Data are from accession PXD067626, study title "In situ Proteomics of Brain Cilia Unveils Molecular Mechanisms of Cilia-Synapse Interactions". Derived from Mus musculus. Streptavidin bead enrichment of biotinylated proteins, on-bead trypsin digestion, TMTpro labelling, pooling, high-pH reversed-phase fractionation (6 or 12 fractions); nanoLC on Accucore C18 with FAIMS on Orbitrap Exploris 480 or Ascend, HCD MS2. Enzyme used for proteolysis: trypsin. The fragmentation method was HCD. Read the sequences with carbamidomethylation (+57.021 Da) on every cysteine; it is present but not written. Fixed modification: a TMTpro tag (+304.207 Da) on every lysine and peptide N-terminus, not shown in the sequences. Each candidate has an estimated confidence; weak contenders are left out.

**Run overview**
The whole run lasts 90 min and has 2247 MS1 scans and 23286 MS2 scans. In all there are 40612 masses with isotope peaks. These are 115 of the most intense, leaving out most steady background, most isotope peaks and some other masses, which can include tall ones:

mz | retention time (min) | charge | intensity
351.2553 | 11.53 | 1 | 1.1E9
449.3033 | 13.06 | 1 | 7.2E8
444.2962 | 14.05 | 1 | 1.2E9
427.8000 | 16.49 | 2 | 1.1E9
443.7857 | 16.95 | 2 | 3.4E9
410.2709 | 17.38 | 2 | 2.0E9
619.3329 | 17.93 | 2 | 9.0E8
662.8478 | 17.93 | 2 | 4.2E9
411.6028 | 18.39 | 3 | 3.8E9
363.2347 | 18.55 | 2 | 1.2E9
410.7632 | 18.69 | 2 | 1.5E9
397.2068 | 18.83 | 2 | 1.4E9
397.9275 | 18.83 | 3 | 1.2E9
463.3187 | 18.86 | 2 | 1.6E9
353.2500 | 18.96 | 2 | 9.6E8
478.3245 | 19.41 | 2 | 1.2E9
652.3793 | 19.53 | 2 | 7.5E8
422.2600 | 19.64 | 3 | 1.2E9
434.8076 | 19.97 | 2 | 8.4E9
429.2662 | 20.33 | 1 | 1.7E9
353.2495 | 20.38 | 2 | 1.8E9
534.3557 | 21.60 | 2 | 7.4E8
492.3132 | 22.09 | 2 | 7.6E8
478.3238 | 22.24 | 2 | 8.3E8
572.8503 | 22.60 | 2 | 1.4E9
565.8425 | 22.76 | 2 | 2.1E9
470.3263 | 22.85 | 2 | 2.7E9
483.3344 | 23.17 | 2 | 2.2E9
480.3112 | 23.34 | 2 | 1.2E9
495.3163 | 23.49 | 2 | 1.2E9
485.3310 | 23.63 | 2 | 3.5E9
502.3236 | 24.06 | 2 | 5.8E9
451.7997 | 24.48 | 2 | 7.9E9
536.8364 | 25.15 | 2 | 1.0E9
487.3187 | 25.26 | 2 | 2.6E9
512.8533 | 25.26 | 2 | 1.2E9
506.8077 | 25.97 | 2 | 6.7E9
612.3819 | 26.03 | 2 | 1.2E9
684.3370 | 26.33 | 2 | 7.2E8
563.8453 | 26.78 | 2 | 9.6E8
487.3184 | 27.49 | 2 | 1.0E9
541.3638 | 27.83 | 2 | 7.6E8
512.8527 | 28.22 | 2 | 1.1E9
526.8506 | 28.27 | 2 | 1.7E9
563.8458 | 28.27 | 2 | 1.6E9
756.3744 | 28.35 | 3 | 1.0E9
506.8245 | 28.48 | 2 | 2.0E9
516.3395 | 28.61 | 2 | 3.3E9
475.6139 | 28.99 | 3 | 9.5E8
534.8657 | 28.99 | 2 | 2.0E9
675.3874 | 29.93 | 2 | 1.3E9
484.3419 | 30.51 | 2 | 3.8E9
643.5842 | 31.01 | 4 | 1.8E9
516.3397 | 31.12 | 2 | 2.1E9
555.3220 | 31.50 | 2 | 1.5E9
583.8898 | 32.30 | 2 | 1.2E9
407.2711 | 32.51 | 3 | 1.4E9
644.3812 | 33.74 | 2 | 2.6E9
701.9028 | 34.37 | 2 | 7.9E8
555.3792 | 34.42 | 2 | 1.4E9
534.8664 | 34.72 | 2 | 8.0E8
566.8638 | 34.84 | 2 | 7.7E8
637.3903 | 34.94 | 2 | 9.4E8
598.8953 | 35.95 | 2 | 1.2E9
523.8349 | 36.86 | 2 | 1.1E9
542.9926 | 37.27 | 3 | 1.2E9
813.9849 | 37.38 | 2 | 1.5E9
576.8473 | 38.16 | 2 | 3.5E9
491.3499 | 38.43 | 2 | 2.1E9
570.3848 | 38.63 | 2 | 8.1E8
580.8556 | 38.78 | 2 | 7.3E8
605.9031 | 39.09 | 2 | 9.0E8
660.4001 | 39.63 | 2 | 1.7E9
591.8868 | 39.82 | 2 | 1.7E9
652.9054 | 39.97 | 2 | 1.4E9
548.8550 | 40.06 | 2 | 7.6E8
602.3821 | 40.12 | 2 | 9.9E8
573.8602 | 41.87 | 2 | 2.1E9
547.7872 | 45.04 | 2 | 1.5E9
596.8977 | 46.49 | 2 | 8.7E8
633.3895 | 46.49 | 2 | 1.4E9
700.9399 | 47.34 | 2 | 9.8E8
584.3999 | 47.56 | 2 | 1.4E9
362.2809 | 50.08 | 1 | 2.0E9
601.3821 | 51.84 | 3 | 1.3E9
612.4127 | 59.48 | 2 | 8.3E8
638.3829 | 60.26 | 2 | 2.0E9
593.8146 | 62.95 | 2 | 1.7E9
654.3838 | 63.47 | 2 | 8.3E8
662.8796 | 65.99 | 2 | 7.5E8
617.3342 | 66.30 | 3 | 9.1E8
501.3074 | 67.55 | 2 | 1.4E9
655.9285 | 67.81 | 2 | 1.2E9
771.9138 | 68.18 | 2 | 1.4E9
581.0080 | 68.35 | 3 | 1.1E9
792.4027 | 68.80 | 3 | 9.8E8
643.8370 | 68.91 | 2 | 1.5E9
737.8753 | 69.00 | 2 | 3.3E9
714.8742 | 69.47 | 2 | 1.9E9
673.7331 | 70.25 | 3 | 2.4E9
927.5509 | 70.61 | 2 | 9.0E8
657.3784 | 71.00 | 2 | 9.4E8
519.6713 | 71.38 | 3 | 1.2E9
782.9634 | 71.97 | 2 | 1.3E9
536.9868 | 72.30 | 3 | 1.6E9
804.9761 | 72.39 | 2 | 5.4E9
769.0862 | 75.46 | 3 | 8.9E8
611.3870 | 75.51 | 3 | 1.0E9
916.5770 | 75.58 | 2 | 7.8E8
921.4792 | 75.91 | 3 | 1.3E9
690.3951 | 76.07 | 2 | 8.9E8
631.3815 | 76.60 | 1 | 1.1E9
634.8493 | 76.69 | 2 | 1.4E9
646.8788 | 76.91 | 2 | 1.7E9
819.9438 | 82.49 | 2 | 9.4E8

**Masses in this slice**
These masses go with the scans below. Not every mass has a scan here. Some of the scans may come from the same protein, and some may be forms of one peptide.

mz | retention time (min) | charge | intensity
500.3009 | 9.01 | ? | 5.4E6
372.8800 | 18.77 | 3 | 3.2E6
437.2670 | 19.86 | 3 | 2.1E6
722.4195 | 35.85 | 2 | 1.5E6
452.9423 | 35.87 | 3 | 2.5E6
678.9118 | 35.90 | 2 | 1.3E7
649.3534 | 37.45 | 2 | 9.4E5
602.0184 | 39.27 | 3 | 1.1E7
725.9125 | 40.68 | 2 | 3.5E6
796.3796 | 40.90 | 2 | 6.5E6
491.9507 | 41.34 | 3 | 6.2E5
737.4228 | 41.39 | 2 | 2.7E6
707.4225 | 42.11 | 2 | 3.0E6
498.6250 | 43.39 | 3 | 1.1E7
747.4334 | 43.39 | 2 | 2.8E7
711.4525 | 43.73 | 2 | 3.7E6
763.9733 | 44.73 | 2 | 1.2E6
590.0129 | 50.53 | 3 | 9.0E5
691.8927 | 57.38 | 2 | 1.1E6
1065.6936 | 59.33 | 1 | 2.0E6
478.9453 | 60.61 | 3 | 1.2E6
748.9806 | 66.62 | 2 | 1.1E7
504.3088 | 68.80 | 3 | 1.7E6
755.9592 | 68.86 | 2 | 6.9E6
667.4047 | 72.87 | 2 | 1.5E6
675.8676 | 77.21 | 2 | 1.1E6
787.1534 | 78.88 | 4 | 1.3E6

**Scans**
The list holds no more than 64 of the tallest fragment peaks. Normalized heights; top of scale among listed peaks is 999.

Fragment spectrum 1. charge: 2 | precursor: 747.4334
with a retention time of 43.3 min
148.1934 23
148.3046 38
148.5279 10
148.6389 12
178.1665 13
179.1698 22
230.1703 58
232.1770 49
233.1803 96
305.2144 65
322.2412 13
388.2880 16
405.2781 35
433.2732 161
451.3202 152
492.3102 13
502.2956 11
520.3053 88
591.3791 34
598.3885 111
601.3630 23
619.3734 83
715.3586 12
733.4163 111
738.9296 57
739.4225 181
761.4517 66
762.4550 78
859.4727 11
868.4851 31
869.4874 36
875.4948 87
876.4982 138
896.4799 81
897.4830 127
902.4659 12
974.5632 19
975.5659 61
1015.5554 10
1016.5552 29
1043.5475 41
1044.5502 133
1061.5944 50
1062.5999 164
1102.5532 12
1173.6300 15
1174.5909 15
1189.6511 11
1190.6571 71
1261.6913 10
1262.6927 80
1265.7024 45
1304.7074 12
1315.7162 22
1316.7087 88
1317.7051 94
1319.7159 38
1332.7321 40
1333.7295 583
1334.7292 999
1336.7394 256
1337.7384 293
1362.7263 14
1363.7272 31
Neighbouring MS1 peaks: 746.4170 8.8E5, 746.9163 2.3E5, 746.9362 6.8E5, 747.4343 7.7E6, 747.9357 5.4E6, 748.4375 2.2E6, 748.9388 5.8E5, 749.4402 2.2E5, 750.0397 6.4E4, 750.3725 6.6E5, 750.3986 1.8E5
Fragment annotation:
b1	433.2732
y1	451.3202
b4	733.4163
y2	598.3885
b2	520.3053
y4	875.4948
b3	619.3734
b5	896.4799
y3	761.4517
whole tag	305.2144
y6	1061.5944
b6	1043.5475
a1	405.2781
a3	591.3791
a5	868.4851
b3-H2O	601.3630
y5	974.5632
a2	492.3102
b2-H2O	502.2956
a6	1015.5554
ID: QSVNYFK
Confidence: 0.99
From: Syndetin (Vps50, Q8CI71) (or a close relative)

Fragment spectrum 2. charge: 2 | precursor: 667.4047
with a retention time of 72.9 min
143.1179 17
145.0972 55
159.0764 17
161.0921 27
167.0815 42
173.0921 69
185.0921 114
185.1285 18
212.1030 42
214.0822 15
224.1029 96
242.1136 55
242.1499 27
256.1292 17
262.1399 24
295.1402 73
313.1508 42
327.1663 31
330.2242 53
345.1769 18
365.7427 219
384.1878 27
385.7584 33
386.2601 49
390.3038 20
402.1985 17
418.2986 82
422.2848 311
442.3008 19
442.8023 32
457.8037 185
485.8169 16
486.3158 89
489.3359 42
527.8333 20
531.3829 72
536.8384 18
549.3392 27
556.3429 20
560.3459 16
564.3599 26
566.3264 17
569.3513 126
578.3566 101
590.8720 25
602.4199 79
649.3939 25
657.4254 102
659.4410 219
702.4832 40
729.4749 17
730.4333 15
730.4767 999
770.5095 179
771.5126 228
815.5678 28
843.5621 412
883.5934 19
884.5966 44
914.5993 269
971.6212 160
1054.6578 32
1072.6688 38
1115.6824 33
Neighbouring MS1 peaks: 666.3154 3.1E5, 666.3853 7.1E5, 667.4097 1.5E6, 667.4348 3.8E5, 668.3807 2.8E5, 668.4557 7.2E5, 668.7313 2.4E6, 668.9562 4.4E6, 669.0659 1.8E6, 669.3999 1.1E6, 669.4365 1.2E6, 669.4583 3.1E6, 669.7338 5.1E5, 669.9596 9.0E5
Fragment annotation:
b5	730.4767
b6	843.5621
b7	914.5993
b4	659.4410
b8	971.6212
b1	418.2986
b3	602.4199
b2	531.3829
internal-TA	173.0921
internal-TA-CO	145.0972
a5	702.4832
b9	1072.6688
b9-H2O	1054.6578
a6	815.5678
internal-LAG	242.1499
y2	161.0921
y3	262.1399
a1	390.3038
internal-LA	185.1285
y4-H2O	345.1769
internal-GT	159.0764
y5-H2O	402.1985
ID: LLAGALAGTTAA
Confidence: 0.99
From: Mitochondrial coenzyme A transporter SLC25A42 (Slc25a42, Q8R0Y8)

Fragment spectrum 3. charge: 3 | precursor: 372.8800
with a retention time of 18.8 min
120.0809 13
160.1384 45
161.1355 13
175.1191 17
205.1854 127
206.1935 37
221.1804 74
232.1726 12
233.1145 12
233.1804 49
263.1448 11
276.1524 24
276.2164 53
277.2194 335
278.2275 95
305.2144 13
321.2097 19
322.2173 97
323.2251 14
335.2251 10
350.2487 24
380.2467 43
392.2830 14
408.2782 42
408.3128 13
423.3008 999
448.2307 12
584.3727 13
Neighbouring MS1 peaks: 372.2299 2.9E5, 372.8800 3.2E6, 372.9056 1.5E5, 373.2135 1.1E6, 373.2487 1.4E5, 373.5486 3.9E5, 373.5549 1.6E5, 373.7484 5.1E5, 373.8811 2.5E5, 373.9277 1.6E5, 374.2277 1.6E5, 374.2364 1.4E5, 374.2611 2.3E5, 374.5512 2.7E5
Fragment annotation:
y1	175.1191
whole tag	305.2144
y3	448.2307
ID: GLGHSWR
Confidence: 0.90
From: Metabotropic glycine receptor (Gpr158, Q8C419)

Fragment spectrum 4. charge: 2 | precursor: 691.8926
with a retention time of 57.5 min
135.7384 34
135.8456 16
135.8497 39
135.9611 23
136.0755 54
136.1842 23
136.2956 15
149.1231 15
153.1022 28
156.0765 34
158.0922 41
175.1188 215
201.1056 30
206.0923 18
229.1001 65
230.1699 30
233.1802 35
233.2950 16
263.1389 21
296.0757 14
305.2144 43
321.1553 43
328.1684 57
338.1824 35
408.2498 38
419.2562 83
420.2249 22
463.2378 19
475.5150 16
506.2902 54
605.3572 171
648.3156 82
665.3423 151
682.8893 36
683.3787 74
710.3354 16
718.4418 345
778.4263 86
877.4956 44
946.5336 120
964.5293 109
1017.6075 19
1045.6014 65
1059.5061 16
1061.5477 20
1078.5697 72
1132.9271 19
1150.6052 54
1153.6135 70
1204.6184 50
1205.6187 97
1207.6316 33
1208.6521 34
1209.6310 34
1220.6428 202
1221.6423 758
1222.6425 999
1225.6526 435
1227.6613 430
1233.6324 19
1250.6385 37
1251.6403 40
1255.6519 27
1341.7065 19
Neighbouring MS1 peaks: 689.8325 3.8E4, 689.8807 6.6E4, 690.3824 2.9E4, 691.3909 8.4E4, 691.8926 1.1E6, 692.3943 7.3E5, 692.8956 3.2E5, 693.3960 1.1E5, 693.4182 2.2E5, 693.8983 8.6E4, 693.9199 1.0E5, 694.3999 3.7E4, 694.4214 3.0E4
Fragment annotation:
b4	718.4418
y1	175.1188
b3	605.3572
y5	665.3423
b6	946.5336
y8	964.5293
y6	778.4263
b1	419.2562
y5-NH3	648.3156
precursor-NH3++	683.3787
b7	1045.6014
internal-PMV	328.1684
b2	506.2902
Imm-Y	136.0755
y7	877.4956
y2-NH3	321.1553
whole tag	305.2144
y1-NH3	158.0922
precursor-H2O++	682.8893
y2	338.1824
y3-NH3	420.2249
a7	1017.6075
ID: NSVLPMVYR
Confidence: 0.99
From: SCY1-like protein 2 (Scyl2, Q8CFE4)

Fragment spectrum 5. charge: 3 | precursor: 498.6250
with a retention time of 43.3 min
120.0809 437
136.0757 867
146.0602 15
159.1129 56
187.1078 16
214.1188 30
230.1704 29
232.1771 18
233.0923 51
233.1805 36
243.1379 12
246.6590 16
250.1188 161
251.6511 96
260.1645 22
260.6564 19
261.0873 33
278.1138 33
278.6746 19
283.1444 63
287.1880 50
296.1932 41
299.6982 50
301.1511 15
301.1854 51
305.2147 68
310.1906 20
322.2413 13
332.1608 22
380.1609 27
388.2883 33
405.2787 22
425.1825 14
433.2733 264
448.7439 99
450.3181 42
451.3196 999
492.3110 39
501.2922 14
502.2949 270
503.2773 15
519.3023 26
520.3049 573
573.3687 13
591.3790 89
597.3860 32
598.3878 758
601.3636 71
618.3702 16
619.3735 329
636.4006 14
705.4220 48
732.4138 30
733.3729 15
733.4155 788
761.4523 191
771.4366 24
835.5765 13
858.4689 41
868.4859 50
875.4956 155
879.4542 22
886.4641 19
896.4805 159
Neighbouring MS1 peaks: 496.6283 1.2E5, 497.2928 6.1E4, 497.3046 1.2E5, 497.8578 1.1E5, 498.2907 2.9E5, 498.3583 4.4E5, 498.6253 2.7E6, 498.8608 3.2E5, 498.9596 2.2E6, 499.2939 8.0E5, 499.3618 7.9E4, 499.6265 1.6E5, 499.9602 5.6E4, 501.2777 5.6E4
The same neutral mass as scan 1, in a different charge state and at about the same time. Shared peaks include that scan's b2, b3, b4, b5, y1, y2, y3 and y4.
Fragment annotation:
y1	451.3196
Imm-Y	136.0757
b4	733.4155
y2	598.3878
b2	520.3049
Imm-F	120.0809
b3	619.3735
b2-H2O	502.2949
b1	433.2733
y3	761.4523
internal-NY-CO	250.1188
b5	896.4805
y4	875.4956
a3	591.3790
b3-H2O	601.3636
whole tag	305.2147
internal-SV-CO	159.1129
y2++	299.6982
a5	868.4859
a4	705.4220
y4-NH3	858.4689
a2	492.3110
internal-NY	278.1138
internal-VN	214.1188
a1	405.2787
b5-NH3	879.4542
internal-SV	187.1078
b2-NH3	503.2773
internal-SVN	301.1511
internal-NYF	425.1825
ID: QSVNYFK
Confidence: 0.99
From: Syndetin (Vps50, Q8CI71) (or a close relative)

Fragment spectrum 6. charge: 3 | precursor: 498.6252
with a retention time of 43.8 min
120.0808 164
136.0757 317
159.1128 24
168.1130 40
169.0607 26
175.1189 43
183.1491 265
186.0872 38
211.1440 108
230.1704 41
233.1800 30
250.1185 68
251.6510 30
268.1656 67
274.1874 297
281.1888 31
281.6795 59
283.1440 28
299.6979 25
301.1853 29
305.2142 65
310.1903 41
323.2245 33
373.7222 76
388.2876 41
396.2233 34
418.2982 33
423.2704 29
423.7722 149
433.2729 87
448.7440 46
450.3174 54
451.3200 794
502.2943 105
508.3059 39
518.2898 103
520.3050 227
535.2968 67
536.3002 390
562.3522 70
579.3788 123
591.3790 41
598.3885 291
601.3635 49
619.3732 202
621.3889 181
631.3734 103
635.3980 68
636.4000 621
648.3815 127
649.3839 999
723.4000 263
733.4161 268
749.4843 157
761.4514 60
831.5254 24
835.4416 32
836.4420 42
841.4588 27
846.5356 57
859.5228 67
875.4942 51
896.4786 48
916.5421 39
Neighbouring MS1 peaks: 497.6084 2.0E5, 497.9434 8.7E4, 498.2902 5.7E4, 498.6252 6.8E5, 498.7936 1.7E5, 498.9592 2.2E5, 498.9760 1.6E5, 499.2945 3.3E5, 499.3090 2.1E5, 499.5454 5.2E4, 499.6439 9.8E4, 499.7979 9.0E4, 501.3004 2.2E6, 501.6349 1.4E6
Same precursor as scan 5. The peaks in common include that scan's b3, b4, b5, y1, y2, y2++, y3 and y4.
Fragment annotation:
y1	451.3200
Imm-Y	136.0757
y2	598.3885
b4	733.4161
b2	520.3050
b3	619.3732
Imm-F	120.0808
b2-H2O	502.2943
b1	433.2729
whole tag	305.2142
y3	761.4514
y4	875.4942
b3-H2O	601.3635
b5	896.4786
a3	591.3790
y2++	299.6979
ID: QSVNYFK
Confidence: 0.98
From: Syndetin (Vps50, Q8CI71) (or a close relative)

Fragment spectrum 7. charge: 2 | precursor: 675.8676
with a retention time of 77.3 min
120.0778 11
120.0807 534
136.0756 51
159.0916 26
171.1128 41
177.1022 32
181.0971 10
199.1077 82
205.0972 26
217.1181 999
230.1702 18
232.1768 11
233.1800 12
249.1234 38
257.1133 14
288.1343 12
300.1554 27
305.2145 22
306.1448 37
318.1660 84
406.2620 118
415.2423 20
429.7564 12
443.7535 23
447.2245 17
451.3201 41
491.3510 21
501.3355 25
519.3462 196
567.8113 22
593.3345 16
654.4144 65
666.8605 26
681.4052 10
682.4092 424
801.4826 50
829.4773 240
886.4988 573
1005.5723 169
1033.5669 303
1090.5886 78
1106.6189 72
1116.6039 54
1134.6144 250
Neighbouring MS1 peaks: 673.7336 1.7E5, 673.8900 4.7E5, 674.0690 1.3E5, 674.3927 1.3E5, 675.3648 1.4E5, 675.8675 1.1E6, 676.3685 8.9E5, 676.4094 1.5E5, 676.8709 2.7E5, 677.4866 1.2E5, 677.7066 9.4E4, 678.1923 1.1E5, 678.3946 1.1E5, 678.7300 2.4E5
Fragment annotation:
y2	217.1181
b5	886.4988
Imm-F	120.0807
b3	682.4092
b6	1033.5669
b7	1134.6144
b4	829.4773
b2	519.3462
a6	1005.5723
b1	406.2620
y3	318.1660
y2-H2O	199.1077
a7	1106.6189
a3	654.4144
b7-H2O	1116.6039
Imm-Y	136.0756
a4	801.4826
internal-FT	249.1234
internal-GFT	306.1448
internal-FG-CO	177.1022
y3-H2O	300.1554
precursor-H2O++	666.8605
internal-FG	205.0972
b2-H2O	501.3355
whole tag	305.2145
a2	491.3510
y4-H2O	447.2245
internal-GFT-H2O	288.1343
ID: TLYFGFTPT
Confidence: 0.99
From: Mitochondrial coenzyme A transporter SLC25A42 (Slc25a42, Q8R0Y8)

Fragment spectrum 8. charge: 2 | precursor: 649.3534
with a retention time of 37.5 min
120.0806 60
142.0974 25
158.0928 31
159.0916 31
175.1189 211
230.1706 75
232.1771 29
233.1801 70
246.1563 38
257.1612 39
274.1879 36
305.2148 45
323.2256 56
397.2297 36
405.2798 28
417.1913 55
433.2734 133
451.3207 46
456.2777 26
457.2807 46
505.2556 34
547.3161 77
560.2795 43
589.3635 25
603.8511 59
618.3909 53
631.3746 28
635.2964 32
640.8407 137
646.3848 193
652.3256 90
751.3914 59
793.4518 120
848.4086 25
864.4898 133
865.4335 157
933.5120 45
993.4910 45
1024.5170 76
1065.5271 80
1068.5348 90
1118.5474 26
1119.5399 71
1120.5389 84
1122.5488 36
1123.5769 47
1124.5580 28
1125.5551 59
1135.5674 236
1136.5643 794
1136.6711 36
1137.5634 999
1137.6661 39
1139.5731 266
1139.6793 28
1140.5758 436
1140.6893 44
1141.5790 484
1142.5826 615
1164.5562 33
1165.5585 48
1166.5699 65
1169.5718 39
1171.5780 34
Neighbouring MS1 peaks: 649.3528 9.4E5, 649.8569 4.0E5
Fragment annotation:
y1	175.1189
b3	646.3848
y7	865.4335
precursor-NH3++	640.8407
b1	433.2734
b5	864.4898
b4	793.4518
y5	652.3256
b2	547.3161
b6	1024.5170
Imm-F	120.0806
y6	751.3914
y3-NH3	417.1913
a3	618.3909
whole tag	305.2148
y2-NH3	257.1612
y2	274.1879
y4	505.2556
y5-NH3	635.2964
y1-NH3	158.0928
a1	405.2798
y7-NH3	848.4086
ID: QNVFACVR
Confidence: 0.99
From: C-1-tetrahydrofolate synthase, cytoplasmic (Mthfd1, Q922D8)

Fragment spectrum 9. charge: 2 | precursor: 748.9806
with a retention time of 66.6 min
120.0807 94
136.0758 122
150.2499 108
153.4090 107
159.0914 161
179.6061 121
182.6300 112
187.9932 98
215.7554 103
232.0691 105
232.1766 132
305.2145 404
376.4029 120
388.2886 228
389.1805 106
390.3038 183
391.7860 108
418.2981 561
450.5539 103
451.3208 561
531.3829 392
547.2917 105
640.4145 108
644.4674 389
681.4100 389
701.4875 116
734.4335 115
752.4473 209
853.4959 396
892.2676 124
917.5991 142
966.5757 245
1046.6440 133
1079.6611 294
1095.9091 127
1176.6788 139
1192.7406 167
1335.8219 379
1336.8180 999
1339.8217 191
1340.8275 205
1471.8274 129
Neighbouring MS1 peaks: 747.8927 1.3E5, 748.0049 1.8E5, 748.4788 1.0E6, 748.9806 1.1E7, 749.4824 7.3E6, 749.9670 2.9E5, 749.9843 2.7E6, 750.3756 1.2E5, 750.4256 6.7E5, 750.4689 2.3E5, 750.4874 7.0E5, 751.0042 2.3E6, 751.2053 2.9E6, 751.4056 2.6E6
Fragment annotation:
b1	418.2981
y1	451.3208
whole tag	305.2145
y5	853.4959
b2	531.3829
b3	644.4674
y3	681.4100
y7	1079.6611
y6	966.5757
y4	752.4473
a1	390.3038
b6	917.5991
b7	1046.6440
y4-H2O	734.4335
ID: LLLTATEK
Confidence: 0.99
From: tRNA methyltransferase 10 homolog C (Trmt10c, Q3UFY8)

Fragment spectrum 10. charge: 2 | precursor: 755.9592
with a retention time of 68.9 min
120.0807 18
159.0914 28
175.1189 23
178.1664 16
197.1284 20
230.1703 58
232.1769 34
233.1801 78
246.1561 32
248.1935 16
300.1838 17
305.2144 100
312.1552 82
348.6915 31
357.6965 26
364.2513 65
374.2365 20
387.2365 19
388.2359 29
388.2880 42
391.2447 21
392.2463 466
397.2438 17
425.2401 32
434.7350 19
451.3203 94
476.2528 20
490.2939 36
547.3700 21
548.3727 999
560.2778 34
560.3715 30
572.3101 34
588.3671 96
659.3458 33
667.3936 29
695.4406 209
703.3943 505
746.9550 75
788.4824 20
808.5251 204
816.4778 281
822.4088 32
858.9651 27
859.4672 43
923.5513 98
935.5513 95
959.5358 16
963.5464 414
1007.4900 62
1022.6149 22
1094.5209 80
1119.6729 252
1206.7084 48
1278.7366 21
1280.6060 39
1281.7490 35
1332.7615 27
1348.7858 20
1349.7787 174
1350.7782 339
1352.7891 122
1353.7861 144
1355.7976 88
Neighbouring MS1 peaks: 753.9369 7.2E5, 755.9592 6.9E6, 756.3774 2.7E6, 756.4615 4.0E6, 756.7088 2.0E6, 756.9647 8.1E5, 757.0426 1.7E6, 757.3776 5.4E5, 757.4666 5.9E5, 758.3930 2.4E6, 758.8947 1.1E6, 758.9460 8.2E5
Fragment annotation:
y2	548.3727
b4	703.3943
b1	392.2463
b6	963.5464
b5	816.4778
y7	1119.6729
y3	695.4406
y4	808.5251
whole tag	305.2144
y5	923.5513
b3	588.3671
a6	935.5513
y1	451.3203
internal-PVD	312.1552
precursor-H2O++	746.9550
a1	364.2513
internal-PVDLF	572.3101
internal-PVDL	425.2401
a3	560.3715
y6	1022.6149
internal-PV	197.1284
a5	788.4824
Imm-F	120.0807
ID: SPVDLFPK
Confidence: 0.99
From: tRNA methyltransferase 10 homolog C (Trmt10c, Q3UFY8)
Looks chimeric with: NAHSATTWSGQYVGGAEAR/3 at m/z 756.38, with y1 175.1189, y2 246.1561, b2 490.2939, y6 560.2778, y7 659.3458, y8 822.4088, y10 1007.4900, y11 1094.5209, y12 1280.6060

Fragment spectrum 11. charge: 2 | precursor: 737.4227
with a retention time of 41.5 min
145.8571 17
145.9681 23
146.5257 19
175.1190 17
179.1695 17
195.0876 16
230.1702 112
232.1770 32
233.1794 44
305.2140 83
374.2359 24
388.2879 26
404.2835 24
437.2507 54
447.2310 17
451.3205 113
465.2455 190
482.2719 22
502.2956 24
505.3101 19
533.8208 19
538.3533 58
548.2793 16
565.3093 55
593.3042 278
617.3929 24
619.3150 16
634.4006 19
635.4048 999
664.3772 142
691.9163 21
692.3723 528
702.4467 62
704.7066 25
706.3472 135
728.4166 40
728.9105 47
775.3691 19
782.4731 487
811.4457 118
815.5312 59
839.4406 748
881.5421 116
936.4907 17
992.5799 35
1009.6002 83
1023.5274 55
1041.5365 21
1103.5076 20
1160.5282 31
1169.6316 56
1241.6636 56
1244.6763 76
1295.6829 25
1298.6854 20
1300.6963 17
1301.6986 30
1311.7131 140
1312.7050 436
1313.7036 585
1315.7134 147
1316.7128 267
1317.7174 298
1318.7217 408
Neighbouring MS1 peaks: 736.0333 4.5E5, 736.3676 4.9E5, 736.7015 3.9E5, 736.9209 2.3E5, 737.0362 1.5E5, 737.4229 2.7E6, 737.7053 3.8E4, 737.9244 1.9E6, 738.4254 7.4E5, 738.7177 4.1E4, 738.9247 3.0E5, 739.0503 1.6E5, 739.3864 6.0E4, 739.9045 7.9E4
Fragment annotation:
y3	635.4048
b4	839.4406
b3	692.3723
y4	782.4731
b2	593.3042
b1	465.2455
a3	664.3772
a4	811.4457
y5	881.5421
y1	451.3205
whole tag	305.2140
y6	1009.6002
y2	538.3533
a2	565.3093
b6	1023.5274
a1	437.2507
precursor-NH3++	728.9105
precursor-H2O++	728.4166
y6-NH3	992.5799
y3-H2O	617.3929
b5	936.4907
ID: CQVFPSK
Confidence: 0.99
From: Protein cereblon (Crbn, Q8C7D2)

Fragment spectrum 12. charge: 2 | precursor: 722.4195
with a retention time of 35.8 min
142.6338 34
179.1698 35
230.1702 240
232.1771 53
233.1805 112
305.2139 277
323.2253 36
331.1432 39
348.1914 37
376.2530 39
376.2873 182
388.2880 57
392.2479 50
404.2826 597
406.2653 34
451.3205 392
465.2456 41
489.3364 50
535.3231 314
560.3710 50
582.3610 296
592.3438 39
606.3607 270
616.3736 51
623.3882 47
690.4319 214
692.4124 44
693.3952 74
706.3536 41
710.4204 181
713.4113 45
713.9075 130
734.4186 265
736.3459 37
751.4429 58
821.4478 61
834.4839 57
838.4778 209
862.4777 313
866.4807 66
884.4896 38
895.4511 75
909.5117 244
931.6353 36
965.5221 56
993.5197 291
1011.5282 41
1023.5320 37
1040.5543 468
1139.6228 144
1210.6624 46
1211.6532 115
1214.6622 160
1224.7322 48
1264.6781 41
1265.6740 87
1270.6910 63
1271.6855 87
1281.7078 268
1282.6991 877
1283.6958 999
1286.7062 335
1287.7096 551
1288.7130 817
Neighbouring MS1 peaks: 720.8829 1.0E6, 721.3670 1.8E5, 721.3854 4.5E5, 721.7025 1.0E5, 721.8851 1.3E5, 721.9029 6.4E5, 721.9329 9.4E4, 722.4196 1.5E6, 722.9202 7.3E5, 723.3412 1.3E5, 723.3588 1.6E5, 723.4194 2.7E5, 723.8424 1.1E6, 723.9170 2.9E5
Fragment annotation:
b1	404.2826
y6	1040.5543
y1	451.3205
b2	535.3231
b5	862.4777
y2	582.3610
b6	993.5197
whole tag	305.2139
b3	606.3607
b4	734.4186
y5	909.5117
y4	838.4778
a1	376.2873
y3	710.4204
precursor-NH3++	713.9075
y3-NH3	693.3952
y4-NH3	821.4478
a5	834.4839
a6	965.5221
precursor-H2O++	713.4113
y3-H2O	692.4124
internal-MAQ	331.1432
y6-NH3	1023.5320
ID: VMAQQMK
Confidence: 0.99
From: Inactive phospholipase C-like protein 1 (Plcl1, Q3USB7)

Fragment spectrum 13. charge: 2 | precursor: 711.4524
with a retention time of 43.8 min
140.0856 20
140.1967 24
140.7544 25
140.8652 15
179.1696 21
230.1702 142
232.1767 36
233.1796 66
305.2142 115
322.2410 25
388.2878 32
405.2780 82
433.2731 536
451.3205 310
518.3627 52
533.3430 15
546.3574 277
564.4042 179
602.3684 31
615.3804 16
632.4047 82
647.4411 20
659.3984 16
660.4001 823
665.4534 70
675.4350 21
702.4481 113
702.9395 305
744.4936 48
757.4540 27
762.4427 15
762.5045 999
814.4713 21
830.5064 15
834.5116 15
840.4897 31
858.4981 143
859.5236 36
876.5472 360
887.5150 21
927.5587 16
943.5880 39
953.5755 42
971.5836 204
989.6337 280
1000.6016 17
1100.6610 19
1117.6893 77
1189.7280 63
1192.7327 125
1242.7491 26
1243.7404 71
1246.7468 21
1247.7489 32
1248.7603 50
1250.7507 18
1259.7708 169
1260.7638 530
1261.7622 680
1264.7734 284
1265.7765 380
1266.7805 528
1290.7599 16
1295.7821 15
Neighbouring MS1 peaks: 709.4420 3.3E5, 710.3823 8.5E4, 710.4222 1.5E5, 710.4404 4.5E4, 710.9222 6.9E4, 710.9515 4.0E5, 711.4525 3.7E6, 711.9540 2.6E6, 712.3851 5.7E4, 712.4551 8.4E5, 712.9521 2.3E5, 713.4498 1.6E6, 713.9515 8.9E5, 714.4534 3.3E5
Fragment annotation:
y4	762.5045
b3	660.4001
b1	433.2731
y5	876.5472
y1	451.3205
precursor-NH3++	702.9395
y6	989.6337
b2	546.3574
b6	971.5836
y2	564.4042
b5	858.4981
whole tag	305.2142
precursor-H2O++	702.4481
a3	632.4047
a1	405.2780
y3	665.4534
a2	518.3627
y4-H2O	744.4936
b6-H2O	953.5755
a6	943.5880
y5-NH3	859.5236
b5-H2O	840.4897
b4	757.4540
y3-H2O	647.4411
a5	830.5064
ID: QLNPTLK
Confidence: 0.99
From: Inactive phospholipase C-like protein 1 (Plcl1, Q3USB7)

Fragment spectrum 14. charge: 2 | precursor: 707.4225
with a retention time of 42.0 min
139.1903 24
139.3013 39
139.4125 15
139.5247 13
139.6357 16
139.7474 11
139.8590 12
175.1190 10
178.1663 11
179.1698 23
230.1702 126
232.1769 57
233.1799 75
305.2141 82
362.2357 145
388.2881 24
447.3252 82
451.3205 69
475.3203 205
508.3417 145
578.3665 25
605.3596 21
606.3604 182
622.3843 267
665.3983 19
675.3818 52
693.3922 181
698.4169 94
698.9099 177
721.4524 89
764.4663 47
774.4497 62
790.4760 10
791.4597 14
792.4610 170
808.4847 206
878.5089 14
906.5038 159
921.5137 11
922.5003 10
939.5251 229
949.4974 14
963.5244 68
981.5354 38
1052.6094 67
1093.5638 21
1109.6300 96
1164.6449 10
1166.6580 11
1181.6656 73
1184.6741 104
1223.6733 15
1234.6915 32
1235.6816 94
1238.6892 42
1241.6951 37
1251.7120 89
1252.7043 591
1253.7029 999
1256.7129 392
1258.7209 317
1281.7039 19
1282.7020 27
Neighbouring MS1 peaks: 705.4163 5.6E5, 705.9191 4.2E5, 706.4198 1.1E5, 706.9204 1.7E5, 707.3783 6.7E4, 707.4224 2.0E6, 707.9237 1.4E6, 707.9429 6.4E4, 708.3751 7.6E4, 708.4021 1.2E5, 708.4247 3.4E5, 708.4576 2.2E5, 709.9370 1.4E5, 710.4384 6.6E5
Fragment annotation:
y3	622.3843
y6	939.5251
y5	808.4847
b2	475.3203
b3	606.3604
b4	693.3922
precursor-NH3++	698.9099
b5	792.4610
b6	906.5038
y2	508.3417
b1	362.2357
precursor-H2O++	698.4169
y4	721.4524
whole tag	305.2141
a2	447.3252
y1	451.3205
b7	963.5244
y7	1052.6094
b5-H2O	774.4497
b4-H2O	675.3818
a5	764.4663
a3	578.3665
y3-NH3	605.3596
a4	665.3983
y5-NH3	791.4597
a6	878.5089
y6-H2O	921.5137
y6-NH3	922.5003
y5-H2O	790.4760
ID: GIMSVNGK
Confidence: 0.99
From: Rab GDP dissociation inhibitor alpha (Gdi1, P50396) (or a close relative)

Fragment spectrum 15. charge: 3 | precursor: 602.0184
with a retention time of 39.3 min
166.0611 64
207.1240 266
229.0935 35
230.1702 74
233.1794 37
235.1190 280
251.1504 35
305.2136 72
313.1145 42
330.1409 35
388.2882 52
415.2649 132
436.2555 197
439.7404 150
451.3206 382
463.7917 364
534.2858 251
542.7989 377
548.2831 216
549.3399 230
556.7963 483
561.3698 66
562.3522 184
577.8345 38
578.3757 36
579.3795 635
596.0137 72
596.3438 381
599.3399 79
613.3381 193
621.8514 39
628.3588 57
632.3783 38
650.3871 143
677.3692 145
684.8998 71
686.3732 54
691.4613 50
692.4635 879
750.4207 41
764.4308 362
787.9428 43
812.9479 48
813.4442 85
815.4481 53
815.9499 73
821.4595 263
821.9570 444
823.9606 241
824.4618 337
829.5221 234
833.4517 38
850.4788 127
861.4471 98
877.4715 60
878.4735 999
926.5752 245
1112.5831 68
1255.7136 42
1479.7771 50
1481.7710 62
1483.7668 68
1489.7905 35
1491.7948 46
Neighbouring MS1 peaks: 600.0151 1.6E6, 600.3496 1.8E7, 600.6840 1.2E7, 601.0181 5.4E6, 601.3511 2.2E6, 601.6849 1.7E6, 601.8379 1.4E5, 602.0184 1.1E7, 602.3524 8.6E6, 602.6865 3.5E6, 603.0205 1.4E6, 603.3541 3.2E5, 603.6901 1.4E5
Fragment annotation:
b5	878.4735
y3	692.4635
y2	579.3795
b7++	556.7963
y1	451.3206
precursor-NH3+++	596.3438
y5++	463.7917
b4	764.4308
internal-PH	235.1190
internal-PH-CO	207.1240
y5	926.5752
y4	829.5221
b2	549.3399
b7-NH3++	548.2831
b1	436.2555
b8++	613.3381
y2-NH3	562.3522
b9++	677.3692
b3	650.3871
y4++	415.2649
a5	850.4788
b5-NH3	861.4471
whole tag	305.2136
precursor-H2O+++	596.0137
y9++	684.8998
b7	1112.5831
y2-H2O	561.3698
y8++	628.3588
y8	1255.7136
y7++	577.8345
b3-H2O	632.3783
internal-NN	229.0935
internal-TNN	330.1409
internal-HL	251.1504
ID: MITNNPHLQK
Confidence: 0.99
From: Metabotropic glycine receptor (Gpr158, Q8C419)

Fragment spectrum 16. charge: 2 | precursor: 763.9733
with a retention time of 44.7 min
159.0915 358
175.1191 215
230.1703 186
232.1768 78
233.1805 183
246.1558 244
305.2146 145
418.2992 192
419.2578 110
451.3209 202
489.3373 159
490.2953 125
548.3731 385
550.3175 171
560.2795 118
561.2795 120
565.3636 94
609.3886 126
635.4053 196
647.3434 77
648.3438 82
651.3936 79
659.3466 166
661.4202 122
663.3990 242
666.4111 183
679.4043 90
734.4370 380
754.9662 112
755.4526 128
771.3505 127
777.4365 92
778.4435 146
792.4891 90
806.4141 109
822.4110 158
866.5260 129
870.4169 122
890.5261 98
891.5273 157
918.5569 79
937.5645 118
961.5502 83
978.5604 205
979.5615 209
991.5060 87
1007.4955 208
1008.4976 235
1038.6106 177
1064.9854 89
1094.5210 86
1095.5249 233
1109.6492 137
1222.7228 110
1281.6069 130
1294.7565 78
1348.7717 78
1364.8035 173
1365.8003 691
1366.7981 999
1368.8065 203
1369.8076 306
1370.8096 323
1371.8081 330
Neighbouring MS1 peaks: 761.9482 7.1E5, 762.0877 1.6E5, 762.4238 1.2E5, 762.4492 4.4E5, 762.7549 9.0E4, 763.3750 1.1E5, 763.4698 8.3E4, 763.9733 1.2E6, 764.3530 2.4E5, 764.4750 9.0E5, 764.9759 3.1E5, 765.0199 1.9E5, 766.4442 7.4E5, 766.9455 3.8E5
Fragment annotation:
y1	451.3209
b1	418.2992
y4	666.4111
y8	1038.6106
b2	489.3373
whole tag	305.2146
y9	1109.6492
y6	866.5260
y3	609.3886
b4	661.4202
y7	937.5645
precursor-H2O++	754.9662
b7	918.5569
ID: IATASIGGTK
Confidence: 0.99
From: Vacuolar protein sorting 13D (Vps13d, B1ART2)

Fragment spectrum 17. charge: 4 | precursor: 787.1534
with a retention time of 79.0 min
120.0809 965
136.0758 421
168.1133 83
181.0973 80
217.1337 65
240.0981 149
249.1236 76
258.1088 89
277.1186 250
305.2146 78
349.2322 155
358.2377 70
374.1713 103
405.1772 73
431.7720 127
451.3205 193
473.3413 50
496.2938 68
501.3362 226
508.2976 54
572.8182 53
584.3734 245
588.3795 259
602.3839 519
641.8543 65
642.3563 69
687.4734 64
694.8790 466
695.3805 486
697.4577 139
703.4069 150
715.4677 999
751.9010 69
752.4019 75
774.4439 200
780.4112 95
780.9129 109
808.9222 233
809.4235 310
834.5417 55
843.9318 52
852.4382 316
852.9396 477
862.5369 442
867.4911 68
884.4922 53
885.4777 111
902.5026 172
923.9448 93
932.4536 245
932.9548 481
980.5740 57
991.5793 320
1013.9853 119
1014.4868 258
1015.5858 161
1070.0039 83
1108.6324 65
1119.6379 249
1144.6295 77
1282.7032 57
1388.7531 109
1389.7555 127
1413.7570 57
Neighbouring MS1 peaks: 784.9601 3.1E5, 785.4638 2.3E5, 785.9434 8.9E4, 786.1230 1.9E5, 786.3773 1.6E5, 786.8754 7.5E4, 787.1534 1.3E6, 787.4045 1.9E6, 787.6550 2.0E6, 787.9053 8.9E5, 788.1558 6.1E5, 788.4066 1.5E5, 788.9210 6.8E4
Fragment annotation:
b4	715.4677
Imm-F	120.0809
b3	602.3839
y9++ isotope	695.3805
y14++ isotope	932.9548
y13++ isotope	852.9396
y9++	694.8790
b5	862.5369
Imm-Y	136.0758
b6	991.5793
y13++	852.4382
y12++ isotope	809.4235
y2	588.3795
y15++ isotope	1014.4868
internal-FE	277.1186
b7	1119.6379
b3-H2O	584.3734
y14++	932.4536
y12++	808.9222
b2	501.3362
y4	774.4439
y1	451.3205
y5	902.5026
y6	1015.5858
y3	703.4069
internal-EQ-H2O	240.0981
b4-H2O	697.4577
y9 isotope	1389.7555
y15++	1013.9853
y5-NH3	885.4777
y11++ isotope	780.9129
y9	1388.7531
internal-PFE	374.1713
y11++	780.4112
y14-NH3++	923.9448
internal-EQ	258.1088
whole tag	305.2146
y7	1144.6295
internal-FE-CO	249.1236
y10++ isotope	752.4019
internal-FEQ	405.1772
y10++	751.9010
a4	687.4734
b8	1282.7032
a5	834.5417
y6++	508.2976
y5-H2O	884.4922
y7++	572.8182
y13-NH3++	843.9318
a2	473.3413
ID: PVTLFEQYCSGGNPFEIQADHK
Confidence: 0.99
From: Syndetin (Vps50, Q8CI71)

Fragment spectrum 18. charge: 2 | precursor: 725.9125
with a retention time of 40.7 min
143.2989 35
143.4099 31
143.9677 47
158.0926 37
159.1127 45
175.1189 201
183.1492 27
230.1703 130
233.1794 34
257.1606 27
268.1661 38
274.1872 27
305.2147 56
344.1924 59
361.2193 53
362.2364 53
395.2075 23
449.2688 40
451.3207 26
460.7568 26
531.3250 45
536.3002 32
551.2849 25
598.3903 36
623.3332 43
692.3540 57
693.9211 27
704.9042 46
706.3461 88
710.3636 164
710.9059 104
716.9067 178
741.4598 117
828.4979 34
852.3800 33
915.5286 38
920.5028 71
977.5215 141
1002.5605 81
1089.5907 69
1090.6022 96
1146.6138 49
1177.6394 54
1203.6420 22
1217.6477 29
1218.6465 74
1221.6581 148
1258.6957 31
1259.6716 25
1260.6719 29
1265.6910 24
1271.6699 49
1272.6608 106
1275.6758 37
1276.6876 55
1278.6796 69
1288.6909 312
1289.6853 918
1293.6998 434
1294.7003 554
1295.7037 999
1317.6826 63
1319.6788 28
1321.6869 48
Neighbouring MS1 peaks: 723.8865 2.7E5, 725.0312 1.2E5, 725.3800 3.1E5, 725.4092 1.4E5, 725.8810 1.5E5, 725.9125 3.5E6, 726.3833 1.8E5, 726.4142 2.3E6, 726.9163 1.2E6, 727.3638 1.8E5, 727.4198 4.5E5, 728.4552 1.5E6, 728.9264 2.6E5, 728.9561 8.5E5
Fragment annotation:
y1	175.1189
precursor-H2O++	716.9067
b5	710.3636
b8	977.5215
y7	741.4598
b9	1090.6022
y10	1002.5605
b7	920.5028
y11	1089.5907
y3-NH3	344.1924
b5-H2O	692.3540
whole tag	305.2147
b10	1177.6394
b1	362.2364
y3	361.2193
y5	531.3250
b4	623.3332
b2	449.2688
y9	915.5286
internal-PLG	268.1661
y1-NH3	158.0926
y8	828.4979
b3	536.3002
b11-H2O	1258.6957
y2	274.1872
y2-NH3	257.1606
ID: GSSSSPLGISVR
Confidence: 0.99
From: Cerebellin-4 (Cbln4, Q8BME9)

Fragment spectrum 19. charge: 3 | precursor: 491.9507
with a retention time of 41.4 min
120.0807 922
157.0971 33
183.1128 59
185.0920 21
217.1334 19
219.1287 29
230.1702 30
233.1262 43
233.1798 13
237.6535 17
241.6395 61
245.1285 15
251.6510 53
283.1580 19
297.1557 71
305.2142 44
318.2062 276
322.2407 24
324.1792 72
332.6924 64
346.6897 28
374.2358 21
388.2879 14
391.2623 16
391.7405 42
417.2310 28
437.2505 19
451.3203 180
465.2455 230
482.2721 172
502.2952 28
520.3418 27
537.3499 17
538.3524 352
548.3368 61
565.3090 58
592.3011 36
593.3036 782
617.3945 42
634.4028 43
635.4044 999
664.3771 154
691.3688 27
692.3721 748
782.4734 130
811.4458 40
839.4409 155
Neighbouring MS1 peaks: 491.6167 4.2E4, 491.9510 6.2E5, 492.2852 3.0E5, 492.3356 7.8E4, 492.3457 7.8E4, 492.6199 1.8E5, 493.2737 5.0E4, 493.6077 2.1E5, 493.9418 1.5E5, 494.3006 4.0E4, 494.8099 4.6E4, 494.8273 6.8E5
Same neutral mass as scan 11, in a different charge state and at about the same time. Recurring here: scan 11's b1, b2, b3, b4, y1, y2, y3 and y4.
Fragment annotation:
y3	635.4044
Imm-F	120.0807
b2	593.3036
b3	692.3721
y2	538.3524
y3++	318.2062
b1	465.2455
y1	451.3203
b4	839.4409
a3	664.3771
y4	782.4734
a2	565.3090
whole tag	305.2142
y4++	391.7405
y3-H2O	617.3945
a4	811.4458
internal-PS-CO	157.0971
y2-H2O	520.3418
internal-PS	185.0920
internal-FP-CO	217.1334
a1	437.2505
internal-FP	245.1285
ID: CQVFPSK
Confidence: 0.99
From: Protein cereblon (Crbn, Q8C7D2)

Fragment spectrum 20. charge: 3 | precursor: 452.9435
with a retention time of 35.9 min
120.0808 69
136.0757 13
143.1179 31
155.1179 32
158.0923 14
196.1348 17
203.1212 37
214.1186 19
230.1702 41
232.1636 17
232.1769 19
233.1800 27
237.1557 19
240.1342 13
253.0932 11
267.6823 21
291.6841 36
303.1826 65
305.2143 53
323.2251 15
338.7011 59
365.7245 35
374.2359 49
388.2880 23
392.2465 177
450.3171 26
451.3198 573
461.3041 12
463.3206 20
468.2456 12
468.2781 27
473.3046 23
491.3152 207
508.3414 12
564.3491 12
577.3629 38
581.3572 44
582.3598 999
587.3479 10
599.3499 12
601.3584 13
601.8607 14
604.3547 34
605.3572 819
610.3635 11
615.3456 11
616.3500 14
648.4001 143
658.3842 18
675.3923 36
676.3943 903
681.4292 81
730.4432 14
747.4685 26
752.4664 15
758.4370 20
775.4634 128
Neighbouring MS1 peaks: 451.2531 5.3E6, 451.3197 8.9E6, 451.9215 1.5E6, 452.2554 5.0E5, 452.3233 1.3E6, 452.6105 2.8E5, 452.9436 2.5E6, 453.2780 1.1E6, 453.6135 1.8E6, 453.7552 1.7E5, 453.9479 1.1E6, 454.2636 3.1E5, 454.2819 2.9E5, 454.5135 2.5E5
Fragment annotation:
y2	582.3598
b4	676.3943
b3	605.3572
y1	451.3198
b2	491.3152
b1	392.2465
a4	648.4001
b5	775.4634
y3	681.4292
whole tag	305.2143
a3	577.3629
y2++	291.6841
a5	747.4685
b2-H2O	473.3046
b5-NH3	758.4370
a2	463.3206
internal-VN	214.1186
b4-H2O	658.3842
y4	752.4664
y2-H2O	564.3491
b3-H2O	587.3479
ID: SVNAVMK
Confidence: 0.99
From: T-complex protein 1 subunit delta (Cct4, P80315)

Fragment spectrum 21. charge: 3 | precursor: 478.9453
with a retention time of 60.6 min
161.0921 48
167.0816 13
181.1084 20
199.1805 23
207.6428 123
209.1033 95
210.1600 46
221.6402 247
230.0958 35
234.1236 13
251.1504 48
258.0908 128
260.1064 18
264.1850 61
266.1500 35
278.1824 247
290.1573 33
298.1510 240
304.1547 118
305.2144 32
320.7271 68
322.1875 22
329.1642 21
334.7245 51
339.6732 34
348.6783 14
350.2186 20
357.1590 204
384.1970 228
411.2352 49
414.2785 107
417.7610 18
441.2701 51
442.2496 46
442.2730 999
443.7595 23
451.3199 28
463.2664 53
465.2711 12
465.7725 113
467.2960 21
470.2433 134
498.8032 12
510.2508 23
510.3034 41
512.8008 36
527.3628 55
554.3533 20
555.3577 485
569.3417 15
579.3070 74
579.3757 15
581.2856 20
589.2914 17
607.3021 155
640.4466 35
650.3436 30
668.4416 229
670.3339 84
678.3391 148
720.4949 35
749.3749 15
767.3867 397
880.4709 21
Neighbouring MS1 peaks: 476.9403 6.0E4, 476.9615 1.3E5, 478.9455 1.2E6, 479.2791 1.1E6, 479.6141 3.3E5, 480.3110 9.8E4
Fragment annotation:
b1	442.2730
b2	555.3577
y7	767.3867
b2++	278.1824
b1++	221.6402
y3	298.1510
b3	668.4416
y7++	384.1970
internal-PCV	357.1590
internal-PCVIH	607.3021
internal-PCVIHA	678.3391
internal-LPCV	470.2433
internal-PC	258.0908
a1	414.2785
internal-HA	209.1033
y6	670.3339
a2	527.3628
b5++	463.2664
b3++	334.7245
y4	411.2352
y2	161.0921
internal-IH	251.1504
y5	510.3034
b6++	512.8008
a3	640.4466
internal-PC-CO	230.0958
whole tag	305.2144
internal-CVIH	510.2508
internal-IHA	322.1875
y8	880.4709
internal-HA-CO	181.1084
internal-VIH	350.2186
internal-CV	260.1064
b7++	569.3417
ID: HLLPCVIHAA
Confidence: 0.99
From: Rab3 GTPase-activating protein catalytic subunit (Rab3gap1, Q80UJ7)

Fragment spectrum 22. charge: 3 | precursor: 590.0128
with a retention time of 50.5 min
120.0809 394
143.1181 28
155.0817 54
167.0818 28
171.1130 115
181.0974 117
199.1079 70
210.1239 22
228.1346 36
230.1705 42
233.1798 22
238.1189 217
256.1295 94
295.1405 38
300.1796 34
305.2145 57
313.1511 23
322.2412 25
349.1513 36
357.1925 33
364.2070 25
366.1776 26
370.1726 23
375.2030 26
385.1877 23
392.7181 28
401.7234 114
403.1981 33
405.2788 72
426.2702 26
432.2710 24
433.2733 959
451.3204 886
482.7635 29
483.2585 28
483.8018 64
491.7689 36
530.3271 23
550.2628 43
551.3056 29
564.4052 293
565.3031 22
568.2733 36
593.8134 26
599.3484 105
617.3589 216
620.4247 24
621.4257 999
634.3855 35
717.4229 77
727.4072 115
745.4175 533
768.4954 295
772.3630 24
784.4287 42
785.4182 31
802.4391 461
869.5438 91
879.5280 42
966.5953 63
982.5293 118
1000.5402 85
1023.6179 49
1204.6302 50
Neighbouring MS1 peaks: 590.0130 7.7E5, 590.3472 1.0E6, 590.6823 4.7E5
Fragment annotation:
y3	621.4257
b1	433.2733
y1	451.3204
b4	745.4175
b5	802.4391
Imm-F	120.0809
y4	768.4954
y2	564.4052
internal-GPT-H2O	238.1189
b3	617.3589
b7-H2O	982.5293
internal-PT-H2O	181.0974
b4-H2O	727.4072
internal-GI	171.1130
b3-H2O	599.3484
internal-GPT	256.1295
y5	869.5438
b7	1000.5402
a4	717.4229
a1	405.2788
internal-PT	199.1079
y6++	483.8018
y6	966.5953
whole tag	305.2145
internal-GP	155.0817
b9	1204.6302
y7	1023.6179
b5-H2O	784.4287
internal-PSQ-H2O	295.1405
internal-PSQGPT	568.2733
internal-GPTF	403.1981
b5-NH3	785.4182
internal-GI-CO	143.1181
y5-H2O++	426.2702
internal-PSQ	313.1511
b2	530.3271
internal-PSQG	370.1726
ID: QPSQGPTFGIK
Confidence: 0.99
From: C-1-tetrahydrofolate synthase, cytoplasmic (Mthfd1, Q922D8)

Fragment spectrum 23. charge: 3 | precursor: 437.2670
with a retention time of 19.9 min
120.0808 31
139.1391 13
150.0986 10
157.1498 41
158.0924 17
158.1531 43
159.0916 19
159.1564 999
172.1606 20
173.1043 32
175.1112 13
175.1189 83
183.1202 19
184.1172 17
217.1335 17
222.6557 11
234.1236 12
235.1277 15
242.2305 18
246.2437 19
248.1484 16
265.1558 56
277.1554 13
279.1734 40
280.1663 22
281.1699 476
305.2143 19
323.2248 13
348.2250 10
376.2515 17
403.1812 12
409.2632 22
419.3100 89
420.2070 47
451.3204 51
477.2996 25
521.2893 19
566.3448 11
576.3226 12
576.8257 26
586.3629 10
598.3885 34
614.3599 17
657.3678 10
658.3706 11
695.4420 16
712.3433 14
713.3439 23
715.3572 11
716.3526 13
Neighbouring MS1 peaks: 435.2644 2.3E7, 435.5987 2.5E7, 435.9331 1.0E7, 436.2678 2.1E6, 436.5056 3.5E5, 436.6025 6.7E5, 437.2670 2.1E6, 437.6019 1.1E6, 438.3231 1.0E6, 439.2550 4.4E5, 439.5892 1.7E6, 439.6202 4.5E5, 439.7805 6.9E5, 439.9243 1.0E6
Fragment annotation: none
ID: unassigned

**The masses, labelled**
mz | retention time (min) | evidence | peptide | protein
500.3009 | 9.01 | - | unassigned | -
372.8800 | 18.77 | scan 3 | GLGHSWR | Gpr158
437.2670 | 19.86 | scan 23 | unassigned | -
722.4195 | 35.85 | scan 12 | VMAQQMK | Plcl1
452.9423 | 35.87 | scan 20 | SVNAVMK | Cct4
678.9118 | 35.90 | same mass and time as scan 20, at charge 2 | SVNAVMK | Cct4
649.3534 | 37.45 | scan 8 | QNVFACVR | Mthfd1
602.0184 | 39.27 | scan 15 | MITNNPHLQK | Gpr158
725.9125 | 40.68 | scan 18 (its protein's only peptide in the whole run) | GSSSSPLGISVR | Cbln4 (rests on one peptide)
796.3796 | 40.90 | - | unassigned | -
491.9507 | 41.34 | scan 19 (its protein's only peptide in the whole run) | CQVFPSK | Crbn (rests on one peptide)
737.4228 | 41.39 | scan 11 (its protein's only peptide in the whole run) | CQVFPSK | Crbn (rests on one peptide)
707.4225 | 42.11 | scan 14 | GIMSVNGK | Gdi1 (or a close relative)
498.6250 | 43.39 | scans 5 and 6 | QSVNYFK | Vps50 (or a close relative)
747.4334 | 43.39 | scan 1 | QSVNYFK | Vps50 (or a close relative)
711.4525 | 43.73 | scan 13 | QLNPTLK | Plcl1
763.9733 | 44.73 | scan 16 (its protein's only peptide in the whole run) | IATASIGGTK | Vps13d (rests on one peptide)
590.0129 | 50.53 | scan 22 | QPSQGPTFGIK | Mthfd1
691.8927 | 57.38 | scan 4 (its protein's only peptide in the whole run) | NSVLPMVYR | Scyl2 (rests on one peptide)
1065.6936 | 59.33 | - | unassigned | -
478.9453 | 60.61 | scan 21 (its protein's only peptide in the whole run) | HLLPCVIHAA | Rab3gap1 (rests on one peptide)
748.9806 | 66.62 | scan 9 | LLLTATEK | Trmt10c
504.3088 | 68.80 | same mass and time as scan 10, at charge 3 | SPVDLFPK | Trmt10c
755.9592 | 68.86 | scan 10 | SPVDLFPK | Trmt10c
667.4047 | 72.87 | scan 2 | LLAGALAGTTAA | Slc25a42
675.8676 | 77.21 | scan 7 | TLYFGFTPT | Slc25a42
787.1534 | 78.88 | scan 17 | PVTLFEQYCSGGNPFEIQADHK | Vps50

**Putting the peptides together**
- Scans 1, 5, 6 and 17: 2 peptides of Syndetin (Vps50, Q8CI71). These scans cover residues 444-450 and 510-531 of its 964 residues. 1 of the peptides could also come from a close relative.
- Scans 2 and 7: 2 peptides of Mitochondrial coenzyme A transporter SLC25A42 (Slc25a42, Q8R0Y8). These scans cover residues 135-146 and 185-193 of its 318 residues.
- Scans 3 and 15: 2 peptides of Metabotropic glycine receptor (Gpr158, Q8C419). These scans cover residues 245-251 and 733-742 of its 1200 residues.
- Scans 8 and 22: 2 peptides of C-1-tetrahydrofolate synthase, cytoplasmic (Mthfd1, Q922D8). These scans cover residues 403-421 of its 935 residues.
- Scans 9 and 10: 2 peptides of tRNA methyltransferase 10 homolog C (Trmt10c, Q3UFY8). These scans cover residues 264-279 of its 414 residues.
- Scans 12 and 13: 2 peptides of Inactive phospholipase C-like protein 1 (Plcl1, Q3USB7). These scans cover residues 271-277 and 503-509 of its 1096 residues.